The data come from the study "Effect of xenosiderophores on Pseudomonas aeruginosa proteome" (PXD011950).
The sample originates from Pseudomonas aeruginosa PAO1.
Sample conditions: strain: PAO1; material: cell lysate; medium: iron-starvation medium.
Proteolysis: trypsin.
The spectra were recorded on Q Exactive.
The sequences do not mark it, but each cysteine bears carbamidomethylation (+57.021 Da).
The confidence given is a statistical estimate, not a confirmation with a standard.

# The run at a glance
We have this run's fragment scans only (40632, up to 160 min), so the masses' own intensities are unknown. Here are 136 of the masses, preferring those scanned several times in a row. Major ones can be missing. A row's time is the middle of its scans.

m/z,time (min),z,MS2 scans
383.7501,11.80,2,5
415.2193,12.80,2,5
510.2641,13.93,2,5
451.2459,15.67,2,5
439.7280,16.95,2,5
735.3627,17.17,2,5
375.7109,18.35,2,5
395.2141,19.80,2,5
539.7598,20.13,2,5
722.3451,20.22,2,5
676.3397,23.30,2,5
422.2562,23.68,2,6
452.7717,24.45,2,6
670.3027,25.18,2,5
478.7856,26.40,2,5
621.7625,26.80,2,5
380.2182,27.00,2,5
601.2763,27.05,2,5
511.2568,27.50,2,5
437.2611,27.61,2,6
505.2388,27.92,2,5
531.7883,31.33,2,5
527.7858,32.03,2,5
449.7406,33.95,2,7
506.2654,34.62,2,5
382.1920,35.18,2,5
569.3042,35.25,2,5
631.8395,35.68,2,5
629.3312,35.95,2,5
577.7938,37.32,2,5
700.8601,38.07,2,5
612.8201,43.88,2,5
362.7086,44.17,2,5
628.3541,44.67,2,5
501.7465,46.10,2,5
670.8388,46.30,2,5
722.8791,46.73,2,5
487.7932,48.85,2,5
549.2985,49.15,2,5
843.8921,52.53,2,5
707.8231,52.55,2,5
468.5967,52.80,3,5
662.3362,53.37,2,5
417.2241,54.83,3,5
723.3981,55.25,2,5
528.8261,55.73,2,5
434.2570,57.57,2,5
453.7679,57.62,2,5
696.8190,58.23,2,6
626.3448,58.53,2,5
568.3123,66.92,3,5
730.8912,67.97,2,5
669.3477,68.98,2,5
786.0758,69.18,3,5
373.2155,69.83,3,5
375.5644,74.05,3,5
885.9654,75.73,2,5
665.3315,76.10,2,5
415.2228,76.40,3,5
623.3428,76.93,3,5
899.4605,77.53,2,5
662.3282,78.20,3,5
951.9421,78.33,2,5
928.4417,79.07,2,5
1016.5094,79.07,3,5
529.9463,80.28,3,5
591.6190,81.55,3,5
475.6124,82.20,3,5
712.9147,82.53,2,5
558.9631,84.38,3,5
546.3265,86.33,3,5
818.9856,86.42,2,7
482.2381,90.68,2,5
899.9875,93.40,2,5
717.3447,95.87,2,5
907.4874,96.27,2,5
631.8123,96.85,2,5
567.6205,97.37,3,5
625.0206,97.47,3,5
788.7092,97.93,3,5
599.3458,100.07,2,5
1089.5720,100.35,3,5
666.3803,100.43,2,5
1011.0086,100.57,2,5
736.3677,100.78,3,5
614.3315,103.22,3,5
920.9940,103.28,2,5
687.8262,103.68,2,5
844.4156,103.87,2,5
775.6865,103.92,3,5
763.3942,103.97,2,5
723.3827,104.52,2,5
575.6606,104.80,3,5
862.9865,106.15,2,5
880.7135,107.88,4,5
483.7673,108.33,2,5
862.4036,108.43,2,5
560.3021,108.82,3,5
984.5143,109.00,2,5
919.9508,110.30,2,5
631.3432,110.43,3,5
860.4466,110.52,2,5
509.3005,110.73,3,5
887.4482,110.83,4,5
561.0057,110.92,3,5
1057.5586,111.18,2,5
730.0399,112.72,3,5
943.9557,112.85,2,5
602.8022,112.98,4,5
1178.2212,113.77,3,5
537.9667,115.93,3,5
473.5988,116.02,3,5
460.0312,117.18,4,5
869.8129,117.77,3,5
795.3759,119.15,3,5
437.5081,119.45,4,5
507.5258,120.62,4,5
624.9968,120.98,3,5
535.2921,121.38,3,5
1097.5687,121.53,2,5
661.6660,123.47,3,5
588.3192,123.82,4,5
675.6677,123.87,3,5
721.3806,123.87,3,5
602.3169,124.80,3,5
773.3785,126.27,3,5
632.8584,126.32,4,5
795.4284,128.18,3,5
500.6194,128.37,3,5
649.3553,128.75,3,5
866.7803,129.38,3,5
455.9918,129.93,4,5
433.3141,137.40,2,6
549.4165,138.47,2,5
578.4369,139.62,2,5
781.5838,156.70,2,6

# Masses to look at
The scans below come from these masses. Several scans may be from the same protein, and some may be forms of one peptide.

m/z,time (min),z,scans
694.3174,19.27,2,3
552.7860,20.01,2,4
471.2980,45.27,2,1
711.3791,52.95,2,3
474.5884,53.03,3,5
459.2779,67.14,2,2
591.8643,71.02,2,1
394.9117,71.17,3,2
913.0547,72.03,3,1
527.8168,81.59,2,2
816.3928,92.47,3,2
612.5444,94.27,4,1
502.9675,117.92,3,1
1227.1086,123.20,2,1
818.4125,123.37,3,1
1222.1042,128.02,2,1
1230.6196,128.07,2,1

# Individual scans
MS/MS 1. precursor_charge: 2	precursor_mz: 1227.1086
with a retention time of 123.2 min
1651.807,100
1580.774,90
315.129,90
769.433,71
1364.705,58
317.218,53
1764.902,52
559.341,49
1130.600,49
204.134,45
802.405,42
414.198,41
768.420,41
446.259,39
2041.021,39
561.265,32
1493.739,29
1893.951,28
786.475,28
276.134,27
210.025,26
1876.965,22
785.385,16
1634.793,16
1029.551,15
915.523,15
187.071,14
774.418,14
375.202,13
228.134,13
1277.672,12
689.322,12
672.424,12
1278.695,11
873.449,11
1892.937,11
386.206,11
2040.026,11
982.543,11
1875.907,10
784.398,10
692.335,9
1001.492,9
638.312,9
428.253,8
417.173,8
Fragment annotation: 204.13 (y2 +GK) | 317.22 (y3 +L) | 446.26 (y4 +E) | 559.34 (y5 +L) | 672.42 (y6 +L) | 786.48 (y7 +N) | 915.52 (y8 +E) | 1029.55 (y9 +N) | 1130.60 (y10 +T) | 1277.67 (y11 +F) | 1364.71 (y12 +S) | 1493.74 (y13 +E) | 1580.77 (y14 +S) | 1651.81 (y15 +A) | 1764.90 (y16 +I) | 1892.94 (y17 +Q) | 2040.03 (y18 +F) | 187.07 (b2 +GE) | 315.13 (b3 +Q) | 414.20 (b4 +V) | 561.27 (b5 +F) | 689.32 (b6 +Q) | 802.41 (b7 +I) | 873.45 (b8 +A) | 428.25 (y4-H2O) | 769.43 (y7-NH3) | 1634.79 (y15-NH3) | 1875.91 (y17-NH3) | 784.40 (b7-H2O) | 785.39 (b7-NH3) | 228.13 (internal QV) | 276.13 (internal FQ) | 375.20 (internal QVF)
Proposed peptide: GEQVFQIASESFTNENLLELGK 99%

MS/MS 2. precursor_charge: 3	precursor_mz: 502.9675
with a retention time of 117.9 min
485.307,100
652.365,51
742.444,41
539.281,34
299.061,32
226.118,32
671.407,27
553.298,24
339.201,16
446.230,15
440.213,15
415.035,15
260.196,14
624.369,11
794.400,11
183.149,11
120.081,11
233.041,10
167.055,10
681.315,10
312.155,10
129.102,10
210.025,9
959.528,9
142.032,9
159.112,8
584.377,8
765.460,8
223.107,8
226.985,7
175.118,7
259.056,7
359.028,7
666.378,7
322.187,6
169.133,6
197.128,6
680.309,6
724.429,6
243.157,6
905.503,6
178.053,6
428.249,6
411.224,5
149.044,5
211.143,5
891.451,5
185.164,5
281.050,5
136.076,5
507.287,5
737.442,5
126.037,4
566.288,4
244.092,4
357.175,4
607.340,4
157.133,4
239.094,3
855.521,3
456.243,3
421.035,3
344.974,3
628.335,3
Fragment annotation: 260.20 (y2 +LK) | 485.31 (y4 +PQ) | 243.16 (y4++) | 584.38 (y5 +V) | 671.41 (y6 +S) | 742.44 (y7 +A) | 855.52 (y8 +L) | 197.13 (b2 +VP) | 411.22 (b4 +VD) | 539.28 (b5 +Q) | 652.37 (b6 +L) | 129.10 (y1-H2O) | 724.43 (y7-H2O) | 905.50 (b9-H2O) | 169.13 (a2) | 624.37 (a6) | 226.12 (internal PQ) | 244.09 (internal DQ) | 312.16 (internal PVD) | 339.20 (internal PQL) | 357.18 (internal DQL) | 440.21 (internal PVDQ) | 456.24 (internal VDQL) | 553.30 (internal PVDQL) | 666.38 (internal PVDQLL)
Proposed peptide: VPVDQLLASVPQLK 99%

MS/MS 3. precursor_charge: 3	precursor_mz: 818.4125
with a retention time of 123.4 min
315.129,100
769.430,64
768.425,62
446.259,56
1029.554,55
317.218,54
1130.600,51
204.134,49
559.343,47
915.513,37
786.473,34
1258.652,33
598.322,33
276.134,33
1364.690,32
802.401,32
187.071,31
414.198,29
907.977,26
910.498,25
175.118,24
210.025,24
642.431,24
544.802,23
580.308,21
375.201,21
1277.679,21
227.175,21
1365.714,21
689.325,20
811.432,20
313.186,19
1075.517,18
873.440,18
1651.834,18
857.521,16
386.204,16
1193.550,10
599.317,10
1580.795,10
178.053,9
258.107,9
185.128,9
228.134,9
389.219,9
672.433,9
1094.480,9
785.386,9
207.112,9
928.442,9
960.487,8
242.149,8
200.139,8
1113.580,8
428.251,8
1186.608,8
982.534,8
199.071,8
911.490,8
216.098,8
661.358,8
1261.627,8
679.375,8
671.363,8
Same neutral mass as scan 1, in a different charge state and at about the same time. Recurring here: scan 1's y7, y8, y9, y10, y11, y12, y14 and y15.
Fragment annotation: 204.13 (y2 +GK) | 317.22 (y3 +L) | 446.26 (y4 +E) | 559.34 (y5 +L) | 672.43 (y6 +L) | 786.47 (y7 +N) | 915.51 (y8 +E) | 1029.55 (y9 +N) | 1130.60 (y10 +T) | 1277.68 (y11 +F) | 1364.69 (y12 +S) | 1580.80 (y14 +SE) | 1651.83 (y15 +A) | 187.07 (b2 +GE) | 315.13 (b3 +Q) | 414.20 (b4 +V) | 689.33 (b6 +FQ) | 802.40 (b7 +I) | 873.44 (b8 +A) | 960.49 (b9 +S) | 428.25 (y4-H2O) | 769.43 (y7-NH3) | 1113.58 (y10-NH3) | 785.39 (b7-NH3) | 386.20 (a4) | 185.13 (internal IA) | 200.14 (internal QV-CO) | 216.10 (internal TN) | 227.18 (internal LL) | 228.13 (internal QV) | 242.15 (internal QI) | 258.11 (internal EQ) | 276.13 (internal FQ) | 313.19 (internal QIA) | 375.20 (internal QVF) | 389.22 (internal FQI)
Proposed peptide: GEQVFQIASESFTNENLLELGK 99%

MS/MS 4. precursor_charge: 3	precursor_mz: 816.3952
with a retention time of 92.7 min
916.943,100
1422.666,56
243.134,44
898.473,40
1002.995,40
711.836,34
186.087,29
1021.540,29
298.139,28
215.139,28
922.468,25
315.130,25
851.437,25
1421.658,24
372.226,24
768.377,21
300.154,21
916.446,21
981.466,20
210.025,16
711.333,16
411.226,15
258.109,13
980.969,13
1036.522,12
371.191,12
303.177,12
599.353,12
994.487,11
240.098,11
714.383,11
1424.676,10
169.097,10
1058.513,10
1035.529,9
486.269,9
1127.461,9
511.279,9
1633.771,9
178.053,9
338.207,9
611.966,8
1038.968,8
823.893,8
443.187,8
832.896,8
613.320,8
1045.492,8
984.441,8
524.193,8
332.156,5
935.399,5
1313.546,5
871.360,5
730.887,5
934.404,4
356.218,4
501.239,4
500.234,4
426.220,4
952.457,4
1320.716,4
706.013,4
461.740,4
Fragment annotation: 372.23 (y3 +PQK) | 486.27 (y4 +N) | 599.35 (y5 +L) | 714.38 (y6 +D) | 851.44 (y7 +H) | 426.22 (y7++) | 922.47 (y8 +A) | 461.74 (y8++) | 1021.54 (y9 +V) | 511.28 (y9++) | 1320.72 (y11 +WI) | 1003.00 (y17++) | 186.09 (b2 +NA) | 315.13 (b3 +E) | 443.19 (b4 +Q) | 1127.46 (b10) | 1313.55 (b11 +W) | 981.47 (b17++) | 994.49 (y17-NH3++) | 1058.51 (y18-NH3++)
Proposed peptide: NAEQPDDKNDWIVAHDLNPQK 99%
Further peaks fit a co-eluting peptide: ELLEGAPAELPCEHPQGALEQR/3 at m/z 815.40, with 243.13 (b2) | 303.18 (y2) | 356.22 (b3) | 613.32 (b6) | 898.47 (y8) | 1035.53 (y9) | 1421.66 (y12)

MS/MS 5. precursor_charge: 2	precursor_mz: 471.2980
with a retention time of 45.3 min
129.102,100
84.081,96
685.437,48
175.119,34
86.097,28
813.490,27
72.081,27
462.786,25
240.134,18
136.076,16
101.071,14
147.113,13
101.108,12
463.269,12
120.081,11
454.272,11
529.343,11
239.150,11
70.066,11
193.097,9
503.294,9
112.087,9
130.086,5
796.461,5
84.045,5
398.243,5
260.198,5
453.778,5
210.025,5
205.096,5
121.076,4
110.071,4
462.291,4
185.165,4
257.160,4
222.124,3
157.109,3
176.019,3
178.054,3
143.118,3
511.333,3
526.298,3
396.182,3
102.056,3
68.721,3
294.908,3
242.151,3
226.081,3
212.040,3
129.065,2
Fragment annotation: 175.12 (y1 +R) | 529.34 (y4 +QII) | 685.44 (y6 +GV) | 813.49 (y7 +Q) | 257.16 (b2 +KQ) | 157.11 (y1-H2O) | 511.33 (y4-H2O) | 796.46 (y7-NH3) | 239.15 (b2-H2O) | 240.13 (b2-NH3) | 101.11 (a1) | 462.29 (parent-H2O++) | 462.79 (parent-NH3++) | 72.08 (imm. V) | 84.05 (imm. Q-NH3) | 84.08 (imm. K-NH3) | 86.10 (imm. L/I) | 101.07 (imm. Q) | 112.09 (imm. R-NH3)
Proposed peptide: KQGVQIIR 95%

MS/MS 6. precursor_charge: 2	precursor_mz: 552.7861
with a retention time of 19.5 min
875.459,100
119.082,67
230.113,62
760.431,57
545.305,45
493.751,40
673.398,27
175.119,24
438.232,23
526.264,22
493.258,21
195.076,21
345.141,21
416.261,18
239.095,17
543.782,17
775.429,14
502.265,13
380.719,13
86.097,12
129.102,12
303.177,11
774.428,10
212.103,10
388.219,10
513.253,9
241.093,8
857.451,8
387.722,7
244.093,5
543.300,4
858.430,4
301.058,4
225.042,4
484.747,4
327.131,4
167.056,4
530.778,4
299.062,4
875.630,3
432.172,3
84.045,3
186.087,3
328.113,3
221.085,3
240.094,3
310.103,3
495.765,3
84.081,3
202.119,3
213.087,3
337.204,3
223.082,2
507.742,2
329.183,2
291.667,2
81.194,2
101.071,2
Fragment annotation: 175.12 (y1 +R) | 303.18 (y2 +Q) | 416.26 (y3 +L) | 545.31 (y4 +E) | 673.40 (y5 +K) | 337.20 (y5++) | 760.43 (y6 +S) | 380.72 (y6++) | 875.46 (y7 +D) | 438.23 (y7++) | 502.27 (y8++ +Q) | 230.11 (b2 +TQ) | 345.14 (b3 +D) | 432.17 (b4 +S) | 857.45 (y7-H2O) | 858.43 (y7-NH3) | 493.26 (y8-H2O++) | 493.75 (y8-NH3++) | 212.10 (b2-H2O) | 213.09 (b2-NH3) | 327.13 (b3-H2O) | 328.11 (b3-NH3) | 202.12 (a2) | 543.78 (parent-H2O++) | 244.09 (internal QD) | 84.05 (imm. E-H2O) | 84.08 (imm. K-NH3) | 86.10 (imm. L/I) | 101.07 (imm. Q)
Proposed peptide: TQDSKELQR 99%

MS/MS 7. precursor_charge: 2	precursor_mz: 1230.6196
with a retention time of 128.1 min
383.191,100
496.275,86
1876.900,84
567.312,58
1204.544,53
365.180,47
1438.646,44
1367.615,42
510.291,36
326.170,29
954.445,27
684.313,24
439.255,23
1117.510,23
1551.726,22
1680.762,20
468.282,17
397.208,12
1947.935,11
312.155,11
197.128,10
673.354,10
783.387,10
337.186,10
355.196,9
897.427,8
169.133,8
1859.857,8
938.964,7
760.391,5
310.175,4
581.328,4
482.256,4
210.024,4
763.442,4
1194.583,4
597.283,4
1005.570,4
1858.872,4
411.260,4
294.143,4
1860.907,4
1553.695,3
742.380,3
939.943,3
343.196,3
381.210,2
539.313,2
Fragment annotation: 310.18 (y2 +YK) | 381.21 (y3 +A) | 482.26 (y4 +T) | 597.28 (y5 +D) | 684.31 (y6 +S) | 783.39 (y7 +V) | 897.43 (y8 +N) | 954.45 (y9 +G) | 1117.51 (y10 +Y) | 1204.54 (y11 +S) | 1367.62 (y12 +Y) | 1438.65 (y13 +A) | 1551.73 (y14 +I) | 1680.76 (y15 +E) | 1876.90 (y17 +PV) | 938.96 (y17++) | 1947.94 (y18 +A) | 1858.87 (y17-H2O) | 1859.86 (y17-NH3) | 312.16 (b3-NH3) | 383.19 (b4-NH3) | 496.28 (b5-NH3) | 567.31 (b6-NH3) | 763.44 (b8-NH3) | 1005.57 (b10-NH3) | 169.13 (internal PV-CO) | 197.13 (internal PV) | 326.17 (internal PVE) | 343.20 (internal SALA) | 397.21 (internal APVE) | 439.26 (internal PVEI) | 510.29 (internal PVEIA) | 673.35 (internal PVEIAY)
Proposed peptide: QISALAPVEIAYSYGNVSDTAYK 99%

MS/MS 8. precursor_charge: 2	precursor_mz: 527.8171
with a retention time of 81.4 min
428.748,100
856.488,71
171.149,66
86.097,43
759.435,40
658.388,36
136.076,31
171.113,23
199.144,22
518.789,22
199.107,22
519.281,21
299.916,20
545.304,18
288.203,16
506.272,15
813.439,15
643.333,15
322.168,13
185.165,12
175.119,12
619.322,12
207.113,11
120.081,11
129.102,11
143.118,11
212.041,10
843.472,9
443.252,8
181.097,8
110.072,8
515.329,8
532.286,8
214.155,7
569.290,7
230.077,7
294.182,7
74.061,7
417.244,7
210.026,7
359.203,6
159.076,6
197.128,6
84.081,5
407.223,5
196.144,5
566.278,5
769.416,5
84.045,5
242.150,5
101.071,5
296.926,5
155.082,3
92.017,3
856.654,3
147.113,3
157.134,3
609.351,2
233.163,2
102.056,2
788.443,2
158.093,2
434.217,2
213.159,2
Fragment annotation: 175.12 (y1 +R) | 288.20 (y2 +L) | 417.24 (y3 +E) | 545.30 (y4 +Q) | 658.39 (y5 +L) | 759.44 (y6 +T) | 856.49 (y7 +P) | 428.75 (y7++) | 199.14 (b2 +VV) | 158.09 (y1-NH3) | 171.15 (a2) | 171.11 (internal PT-CO) | 181.10 (internal PT-H2O) | 197.13 (internal VP) | 199.11 (internal PT) | 214.16 (internal LQ-CO) | 242.15 (internal LQ) | 569.29 (internal PTLQE) | 74.06 (imm. T) | 84.05 (imm. E-H2O) | 86.10 (imm. L/I) | 101.07 (imm. Q) | 102.06 (imm. E)
Proposed peptide: VVPTLQELR 99%

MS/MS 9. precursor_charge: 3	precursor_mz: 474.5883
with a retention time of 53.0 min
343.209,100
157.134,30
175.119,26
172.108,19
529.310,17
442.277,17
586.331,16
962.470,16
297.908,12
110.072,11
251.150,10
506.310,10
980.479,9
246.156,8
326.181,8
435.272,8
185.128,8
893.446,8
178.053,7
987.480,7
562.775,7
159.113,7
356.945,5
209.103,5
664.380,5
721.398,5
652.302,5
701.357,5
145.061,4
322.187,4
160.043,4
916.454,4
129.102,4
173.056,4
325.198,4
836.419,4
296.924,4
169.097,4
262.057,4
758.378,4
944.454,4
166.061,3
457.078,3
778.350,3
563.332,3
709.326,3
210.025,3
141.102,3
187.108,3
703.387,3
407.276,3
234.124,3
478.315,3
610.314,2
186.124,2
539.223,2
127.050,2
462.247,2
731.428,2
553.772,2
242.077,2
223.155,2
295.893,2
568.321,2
Fragment annotation: 175.12 (y1 +R) | 246.16 (y2 +A) | 343.21 (y3 +P) | 172.11 (y3++) | 442.28 (y4 +V) | 529.31 (y5 +S) | 586.33 (y6 +G) | 701.36 (y7 +N[Deamidated]) | 758.38 (y8 +G) | 916.45 (y10 +GT) | 987.48 (y11 +A) | 562.78 (y12++ +H) | 185.13 (b2 +AI) | 435.27 (b4 +IH) | 506.31 (b5 +A) | 563.33 (b6 +G) | 664.38 (b7 +T) | 721.40 (b8 +G) | 836.42 (b9 +N[Deamidated]) | 893.45 (b10 +G) | 980.48 (b11 +S) | 325.20 (y3-H2O) | 326.18 (y3-NH3) | 568.32 (y6-H2O) | 553.77 (y12-H2O++) | 610.31 (y13-H2O++) | 703.39 (b8-H2O) | 962.47 (b11-H2O) | 157.13 (a2) | 407.28 (a4) | 478.32 (a5) | 127.05 (internal GS-H2O) | 141.10 (internal PA-CO) | 145.06 (internal GS) | 159.11 (internal SV-CO) | 169.10 (internal PA) | 173.06 (internal GN[Deamidated]) | 187.11 (internal SV) | 209.10 (internal HA) | 223.16 (internal IH-CO) | 251.15 (internal IH) | 322.19 (internal IHA) | 110.07 (imm. H)
Proposed peptide: AIIHAGTGN[Deamidated]GSVPAR 99%

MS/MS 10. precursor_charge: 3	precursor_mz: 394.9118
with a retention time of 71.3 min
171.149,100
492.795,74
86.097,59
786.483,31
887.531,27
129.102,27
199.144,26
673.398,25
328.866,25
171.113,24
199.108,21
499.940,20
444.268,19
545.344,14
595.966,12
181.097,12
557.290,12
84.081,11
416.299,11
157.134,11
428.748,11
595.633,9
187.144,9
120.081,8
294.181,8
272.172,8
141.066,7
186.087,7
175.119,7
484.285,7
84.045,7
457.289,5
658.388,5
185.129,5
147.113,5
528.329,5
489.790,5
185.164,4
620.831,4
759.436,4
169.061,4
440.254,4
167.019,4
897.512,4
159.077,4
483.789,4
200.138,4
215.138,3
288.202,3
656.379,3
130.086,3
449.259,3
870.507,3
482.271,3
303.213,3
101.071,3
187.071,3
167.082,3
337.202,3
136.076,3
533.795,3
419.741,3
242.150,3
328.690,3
Relative to scan 8, this peptide measures about 128.09 Da heavier. Recurring here: scan 8's b2. Shifted by that mass: scan 8's y1 to 303.21 (y2 here), y2 to 416.30 (y3 here), y3 to 545.34 (y4 here), y4 to 673.40 (y5 here), y5 to 786.48 (y6 here).
Fragment annotation: 147.11 (y1 +K) | 303.21 (y2 +R) | 416.30 (y3 +L) | 545.34 (y4 +E) | 673.40 (y5 +Q) | 337.20 (y5++) | 786.48 (y6 +L) | 887.53 (y7 +T) | 444.27 (y7++) | 492.80 (y8++ +P) | 328.87 (y8+++) | 199.14 (b2 +VV) | 129.10 (y1-H2O) | 130.09 (y1-NH3) | 200.14 (y3-NH3++) | 328.69 (y5-NH3++) | 870.51 (y7-NH3) | 483.79 (y8-H2O++) | 484.29 (y8-NH3++) | 171.15 (a2) | 171.11 (internal PT-CO) | 181.10 (internal PT-H2O) | 187.14 (internal TL-CO) | 199.11 (internal PT) | 215.14 (internal TL) | 242.15 (internal LQ) | 84.05 (imm. E-H2O) | 84.08 (imm. K-NH3) | 86.10 (imm. L/I) | 101.07 (imm. Q)
Proposed peptide: VVPTLQELRK 99%

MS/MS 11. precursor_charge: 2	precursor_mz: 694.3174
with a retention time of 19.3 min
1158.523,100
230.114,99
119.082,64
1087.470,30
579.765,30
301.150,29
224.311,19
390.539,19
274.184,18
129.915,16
Fragment annotation: 1158.52 (y10) | 579.77 (y10++) | 230.11 (b2 +TQ) | 301.15 (b3 +A)
Proposed peptide: TQAEQQHDATMK 60%

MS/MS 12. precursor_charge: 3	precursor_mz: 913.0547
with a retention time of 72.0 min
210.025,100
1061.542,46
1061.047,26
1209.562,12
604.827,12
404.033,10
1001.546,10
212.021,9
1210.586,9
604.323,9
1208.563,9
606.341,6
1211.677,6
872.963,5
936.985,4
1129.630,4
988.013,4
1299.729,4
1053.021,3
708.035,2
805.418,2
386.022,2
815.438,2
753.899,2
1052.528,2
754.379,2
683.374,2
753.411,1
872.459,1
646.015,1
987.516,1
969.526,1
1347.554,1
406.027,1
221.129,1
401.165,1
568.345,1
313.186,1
Fragment annotation: -
Proposed peptide: unassigned

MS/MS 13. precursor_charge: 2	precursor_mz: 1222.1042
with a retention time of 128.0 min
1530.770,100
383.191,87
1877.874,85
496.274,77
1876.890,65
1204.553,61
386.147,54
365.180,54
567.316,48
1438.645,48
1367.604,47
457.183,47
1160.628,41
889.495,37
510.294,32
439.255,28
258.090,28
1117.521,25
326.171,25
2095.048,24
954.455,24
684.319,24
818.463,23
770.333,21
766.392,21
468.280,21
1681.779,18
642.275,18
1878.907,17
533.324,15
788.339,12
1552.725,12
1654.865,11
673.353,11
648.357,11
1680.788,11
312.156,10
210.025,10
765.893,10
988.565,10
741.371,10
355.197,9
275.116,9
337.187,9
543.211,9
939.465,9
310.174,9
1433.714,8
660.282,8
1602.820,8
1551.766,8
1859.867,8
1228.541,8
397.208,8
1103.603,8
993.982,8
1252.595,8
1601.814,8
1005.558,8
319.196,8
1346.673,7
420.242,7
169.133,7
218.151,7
Relative to scan 7, the neutral mass is about 17.03 Da lighter. Shared peaks include scan 7's y6, y9, y10, y11, y12, y13, y15 and y17.
Fragment annotation: 310.17 (y2 +YK) | 684.32 (y6) | 954.46 (y9 +GNV) | 1117.52 (y10 +Y) | 1204.55 (y11 +S) | 1367.60 (y12 +Y) | 1438.65 (y13 +A) | 1680.79 (y15 +EI) | 1876.89 (y17 +PV) | 312.16 (b3 +[Gln->pyro-Glu]-QIS) | 383.19 (b4 +A) | 496.27 (b5 +L) | 567.32 (b6 +A) | 1005.56 (b10) | 1859.87 (y17-NH3) | 365.18 (b4-H2O) | 355.20 (a4) | 468.28 (a5) | 326.17 (internal PVE) | 397.21 (internal APVE) | 439.26 (internal PVEI) | 510.29 (internal PVEIA) | 673.35 (internal PVEIAY) | 1681.78 (y15 iso1)
Proposed peptide: [Gln->pyro-Glu]-QISALAPVEIAYSYGNVSDTAYK 99%

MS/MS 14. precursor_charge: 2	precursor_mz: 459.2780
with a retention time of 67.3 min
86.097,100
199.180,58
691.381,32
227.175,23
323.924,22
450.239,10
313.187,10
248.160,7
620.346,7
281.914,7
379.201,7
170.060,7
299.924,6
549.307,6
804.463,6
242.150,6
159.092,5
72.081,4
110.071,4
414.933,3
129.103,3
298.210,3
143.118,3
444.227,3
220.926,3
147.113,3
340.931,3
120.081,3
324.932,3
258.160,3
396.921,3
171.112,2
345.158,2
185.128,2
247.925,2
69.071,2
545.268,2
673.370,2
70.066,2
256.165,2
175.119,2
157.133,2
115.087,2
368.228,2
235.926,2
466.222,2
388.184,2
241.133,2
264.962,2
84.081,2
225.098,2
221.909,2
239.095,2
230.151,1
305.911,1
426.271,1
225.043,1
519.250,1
Fragment annotation: 147.11 (y1 +K) | 248.16 (y2 +T) | 379.20 (y3 +M) | 450.24 (y4 +A) | 549.31 (y5 +V) | 620.35 (y6 +A) | 691.38 (y7 +A) | 804.46 (y8 +L) | 227.18 (b2 +IL) | 298.21 (b3 +A) | 129.10 (y1-H2O) | 230.15 (y2-H2O) | 673.37 (y7-H2O) | 199.18 (a2) | 143.12 (internal AV-CO) | 157.13 (internal LA-CO) | 171.11 (internal AV) | 185.13 (internal LA) | 242.15 (internal AAV) | 256.17 (internal LAA) | 313.19 (internal AAVA) | 72.08 (imm. V) | 84.08 (imm. K-NH3) | 86.10 (imm. L/I)
Proposed peptide: ILAAVAMTK 99%

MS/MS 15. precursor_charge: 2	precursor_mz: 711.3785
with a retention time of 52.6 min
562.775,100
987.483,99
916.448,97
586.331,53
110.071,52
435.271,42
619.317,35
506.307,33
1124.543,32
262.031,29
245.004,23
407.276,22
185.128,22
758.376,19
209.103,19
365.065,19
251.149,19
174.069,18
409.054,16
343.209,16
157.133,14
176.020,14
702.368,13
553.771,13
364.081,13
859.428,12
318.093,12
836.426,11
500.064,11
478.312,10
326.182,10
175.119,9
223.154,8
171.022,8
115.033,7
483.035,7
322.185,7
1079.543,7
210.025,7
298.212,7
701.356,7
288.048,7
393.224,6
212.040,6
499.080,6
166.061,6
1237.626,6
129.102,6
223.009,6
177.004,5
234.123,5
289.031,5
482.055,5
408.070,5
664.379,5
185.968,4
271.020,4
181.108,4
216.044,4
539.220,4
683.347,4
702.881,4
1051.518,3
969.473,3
The same neutral mass as scan 9, at another charge and at about the same time. The peaks in common include scan 9's y1, y3, y6, y7, y8, y10, y11 and y12++.
Fragment annotation: 175.12 (y1 +R) | 343.21 (y3 +PA) | 586.33 (y6 +GSV) | 701.36 (y7 +N[Deamidated]) | 758.38 (y8 +G) | 859.43 (y9 +T) | 916.45 (y10 +G) | 987.48 (y11 +A) | 1124.54 (y12 +H) | 562.78 (y12++) | 1237.63 (y13 +I) | 619.32 (y13++) | 185.13 (b2 +AI) | 298.21 (b3 +I) | 435.27 (b4 +H) | 506.31 (b5 +A) | 664.38 (b7 +GT) | 836.43 (b9 +GN[Deamidated]) | 1079.54 (b12 +GSV) | 326.18 (y3-NH3) | 683.35 (y7-H2O) | 969.47 (y11-H2O) | 553.77 (y12-H2O++) | 157.13 (a2) | 407.28 (a4) | 478.31 (a5) | 702.37 (parent-H2O++) | 181.11 (internal HA-CO) | 209.10 (internal HA) | 223.15 (internal IH-CO) | 251.15 (internal IH) | 322.19 (internal IHA) | 110.07 (imm. H)
Proposed peptide: AIIHAGTGN[Deamidated]GSVPAR 99%

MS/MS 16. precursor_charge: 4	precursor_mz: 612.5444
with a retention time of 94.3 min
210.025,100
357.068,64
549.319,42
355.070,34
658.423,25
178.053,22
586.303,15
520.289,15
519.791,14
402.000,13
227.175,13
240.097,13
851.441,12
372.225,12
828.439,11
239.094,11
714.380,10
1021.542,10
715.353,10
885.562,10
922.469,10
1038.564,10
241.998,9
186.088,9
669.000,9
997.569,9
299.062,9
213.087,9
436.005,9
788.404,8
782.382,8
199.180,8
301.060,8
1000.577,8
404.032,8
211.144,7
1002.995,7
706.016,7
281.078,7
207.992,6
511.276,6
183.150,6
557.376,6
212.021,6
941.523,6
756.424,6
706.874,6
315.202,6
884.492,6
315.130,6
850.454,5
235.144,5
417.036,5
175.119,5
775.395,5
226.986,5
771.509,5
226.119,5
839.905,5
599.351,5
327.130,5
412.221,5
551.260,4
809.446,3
Same neutral mass as scan 4, in a different charge state, but 2 min later. The peaks in common include scan 4's y3, y5, y6, y7, y8, y9, y9++ and y17++.
Fragment annotation: 372.23 (y3 +PQK) | 599.35 (y5 +LN) | 714.38 (y6 +D) | 851.44 (y7 +H) | 922.47 (y8 +A) | 1021.54 (y9 +V) | 511.28 (y9++) | 775.40 (y13++) | 1003.00 (y17++) | 669.00 (y17+++) | 186.09 (b2 +NA) | 315.13 (b3 +E)
Proposed peptide: NAEQPDDKNDWIVAHDLNPQK 90%

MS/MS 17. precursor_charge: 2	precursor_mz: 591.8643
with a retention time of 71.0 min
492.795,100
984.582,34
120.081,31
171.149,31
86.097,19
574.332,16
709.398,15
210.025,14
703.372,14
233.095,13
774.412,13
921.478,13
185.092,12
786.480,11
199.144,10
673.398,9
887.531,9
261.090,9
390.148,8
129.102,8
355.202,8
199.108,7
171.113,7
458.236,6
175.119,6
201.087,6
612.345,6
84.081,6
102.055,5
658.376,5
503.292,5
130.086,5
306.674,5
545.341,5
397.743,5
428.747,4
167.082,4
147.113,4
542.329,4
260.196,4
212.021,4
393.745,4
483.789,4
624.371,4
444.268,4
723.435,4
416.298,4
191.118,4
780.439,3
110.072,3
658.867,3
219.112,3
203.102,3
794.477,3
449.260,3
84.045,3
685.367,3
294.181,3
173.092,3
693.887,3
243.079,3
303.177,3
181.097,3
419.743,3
The same neutral mass as scan 10, at another charge and at about the same time. The peaks in common include that scan's y1, y3, y4, y5, y6, y7, y7++ and y8++.
Fragment annotation: 147.11 (y1 +K) | 416.30 (y3 +LR) | 545.34 (y4 +E) | 673.40 (y5 +Q) | 786.48 (y6 +L) | 393.75 (y6++) | 887.53 (y7 +T) | 444.27 (y7++) | 984.58 (y8 +P) | 492.80 (y8++) | 542.33 (y9++ +V) | 199.14 (b2 +VV) | 129.10 (y1-H2O) | 130.09 (y1-NH3) | 483.79 (y8-H2O++) | 171.15 (a2) | 171.11 (internal PT-CO) | 181.10 (internal PT-H2O) | 199.11 (internal PT) | 84.05 (imm. E-H2O) | 84.08 (imm. K-NH3) | 86.10 (imm. L/I) | 102.06 (imm. E)
Proposed peptide: VVPTLQELRK 99%
Further peaks fit a co-eluting peptide: EMFAEATVQR/2 at m/z 591.28, with 175.12 (y1) | 261.09 (b2) | 303.18 (y2) | 503.29 (y4) | 574.33 (y5) | 703.37 (y6) | 774.41 (y7) | 921.48 (y8)

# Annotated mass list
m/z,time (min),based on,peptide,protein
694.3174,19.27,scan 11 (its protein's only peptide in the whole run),TQAEQQHDATMK (uncertain),"Tail tape measure protein (A0A9P1R738), if the peptide is right (rests on one peptide)"
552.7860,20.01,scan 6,TQDSKELQR,ansB
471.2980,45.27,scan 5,KQGVQIIR,ansB
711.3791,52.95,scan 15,AIIHAGTGN[Deamidated]GSVPAR,ansB
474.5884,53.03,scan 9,AIIHAGTGN[Deamidated]GSVPAR,ansB
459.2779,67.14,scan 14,ILAAVAMTK,ansB
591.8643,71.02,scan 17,VVPTLQELRK,ansB
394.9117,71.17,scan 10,VVPTLQELRK,ansB
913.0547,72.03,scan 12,unknown,-
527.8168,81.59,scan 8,VVPTLQELR,ansB
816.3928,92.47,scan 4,NAEQPDDKNDWIVAHDLNPQK,ansB
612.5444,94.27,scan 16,NAEQPDDKNDWIVAHDLNPQK,ansB
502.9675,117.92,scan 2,VPVDQLLASVPQLK,ansB
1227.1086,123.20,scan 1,GEQVFQIASESFTNENLLELGK,ansB
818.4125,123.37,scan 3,GEQVFQIASESFTNENLLELGK,ansB
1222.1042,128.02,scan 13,[Gln->pyro-Glu]-QISALAPVEIAYSYGNVSDTAYK,ansB
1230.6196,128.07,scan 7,QISALAPVEIAYSYGNVSDTAYK,ansB

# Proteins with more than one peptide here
- Scans 1, 2, 3, 4, 5, 6, 7, 8, 9, 10, 13, 14, 15, 16 and 17: 10 peptides of Glutaminase-asparaginase (ansB, Q9I407). These scans cover residues 64-77, 84-105, 242-264, 273-304, 317-337 and 340-357 of its 362 residues.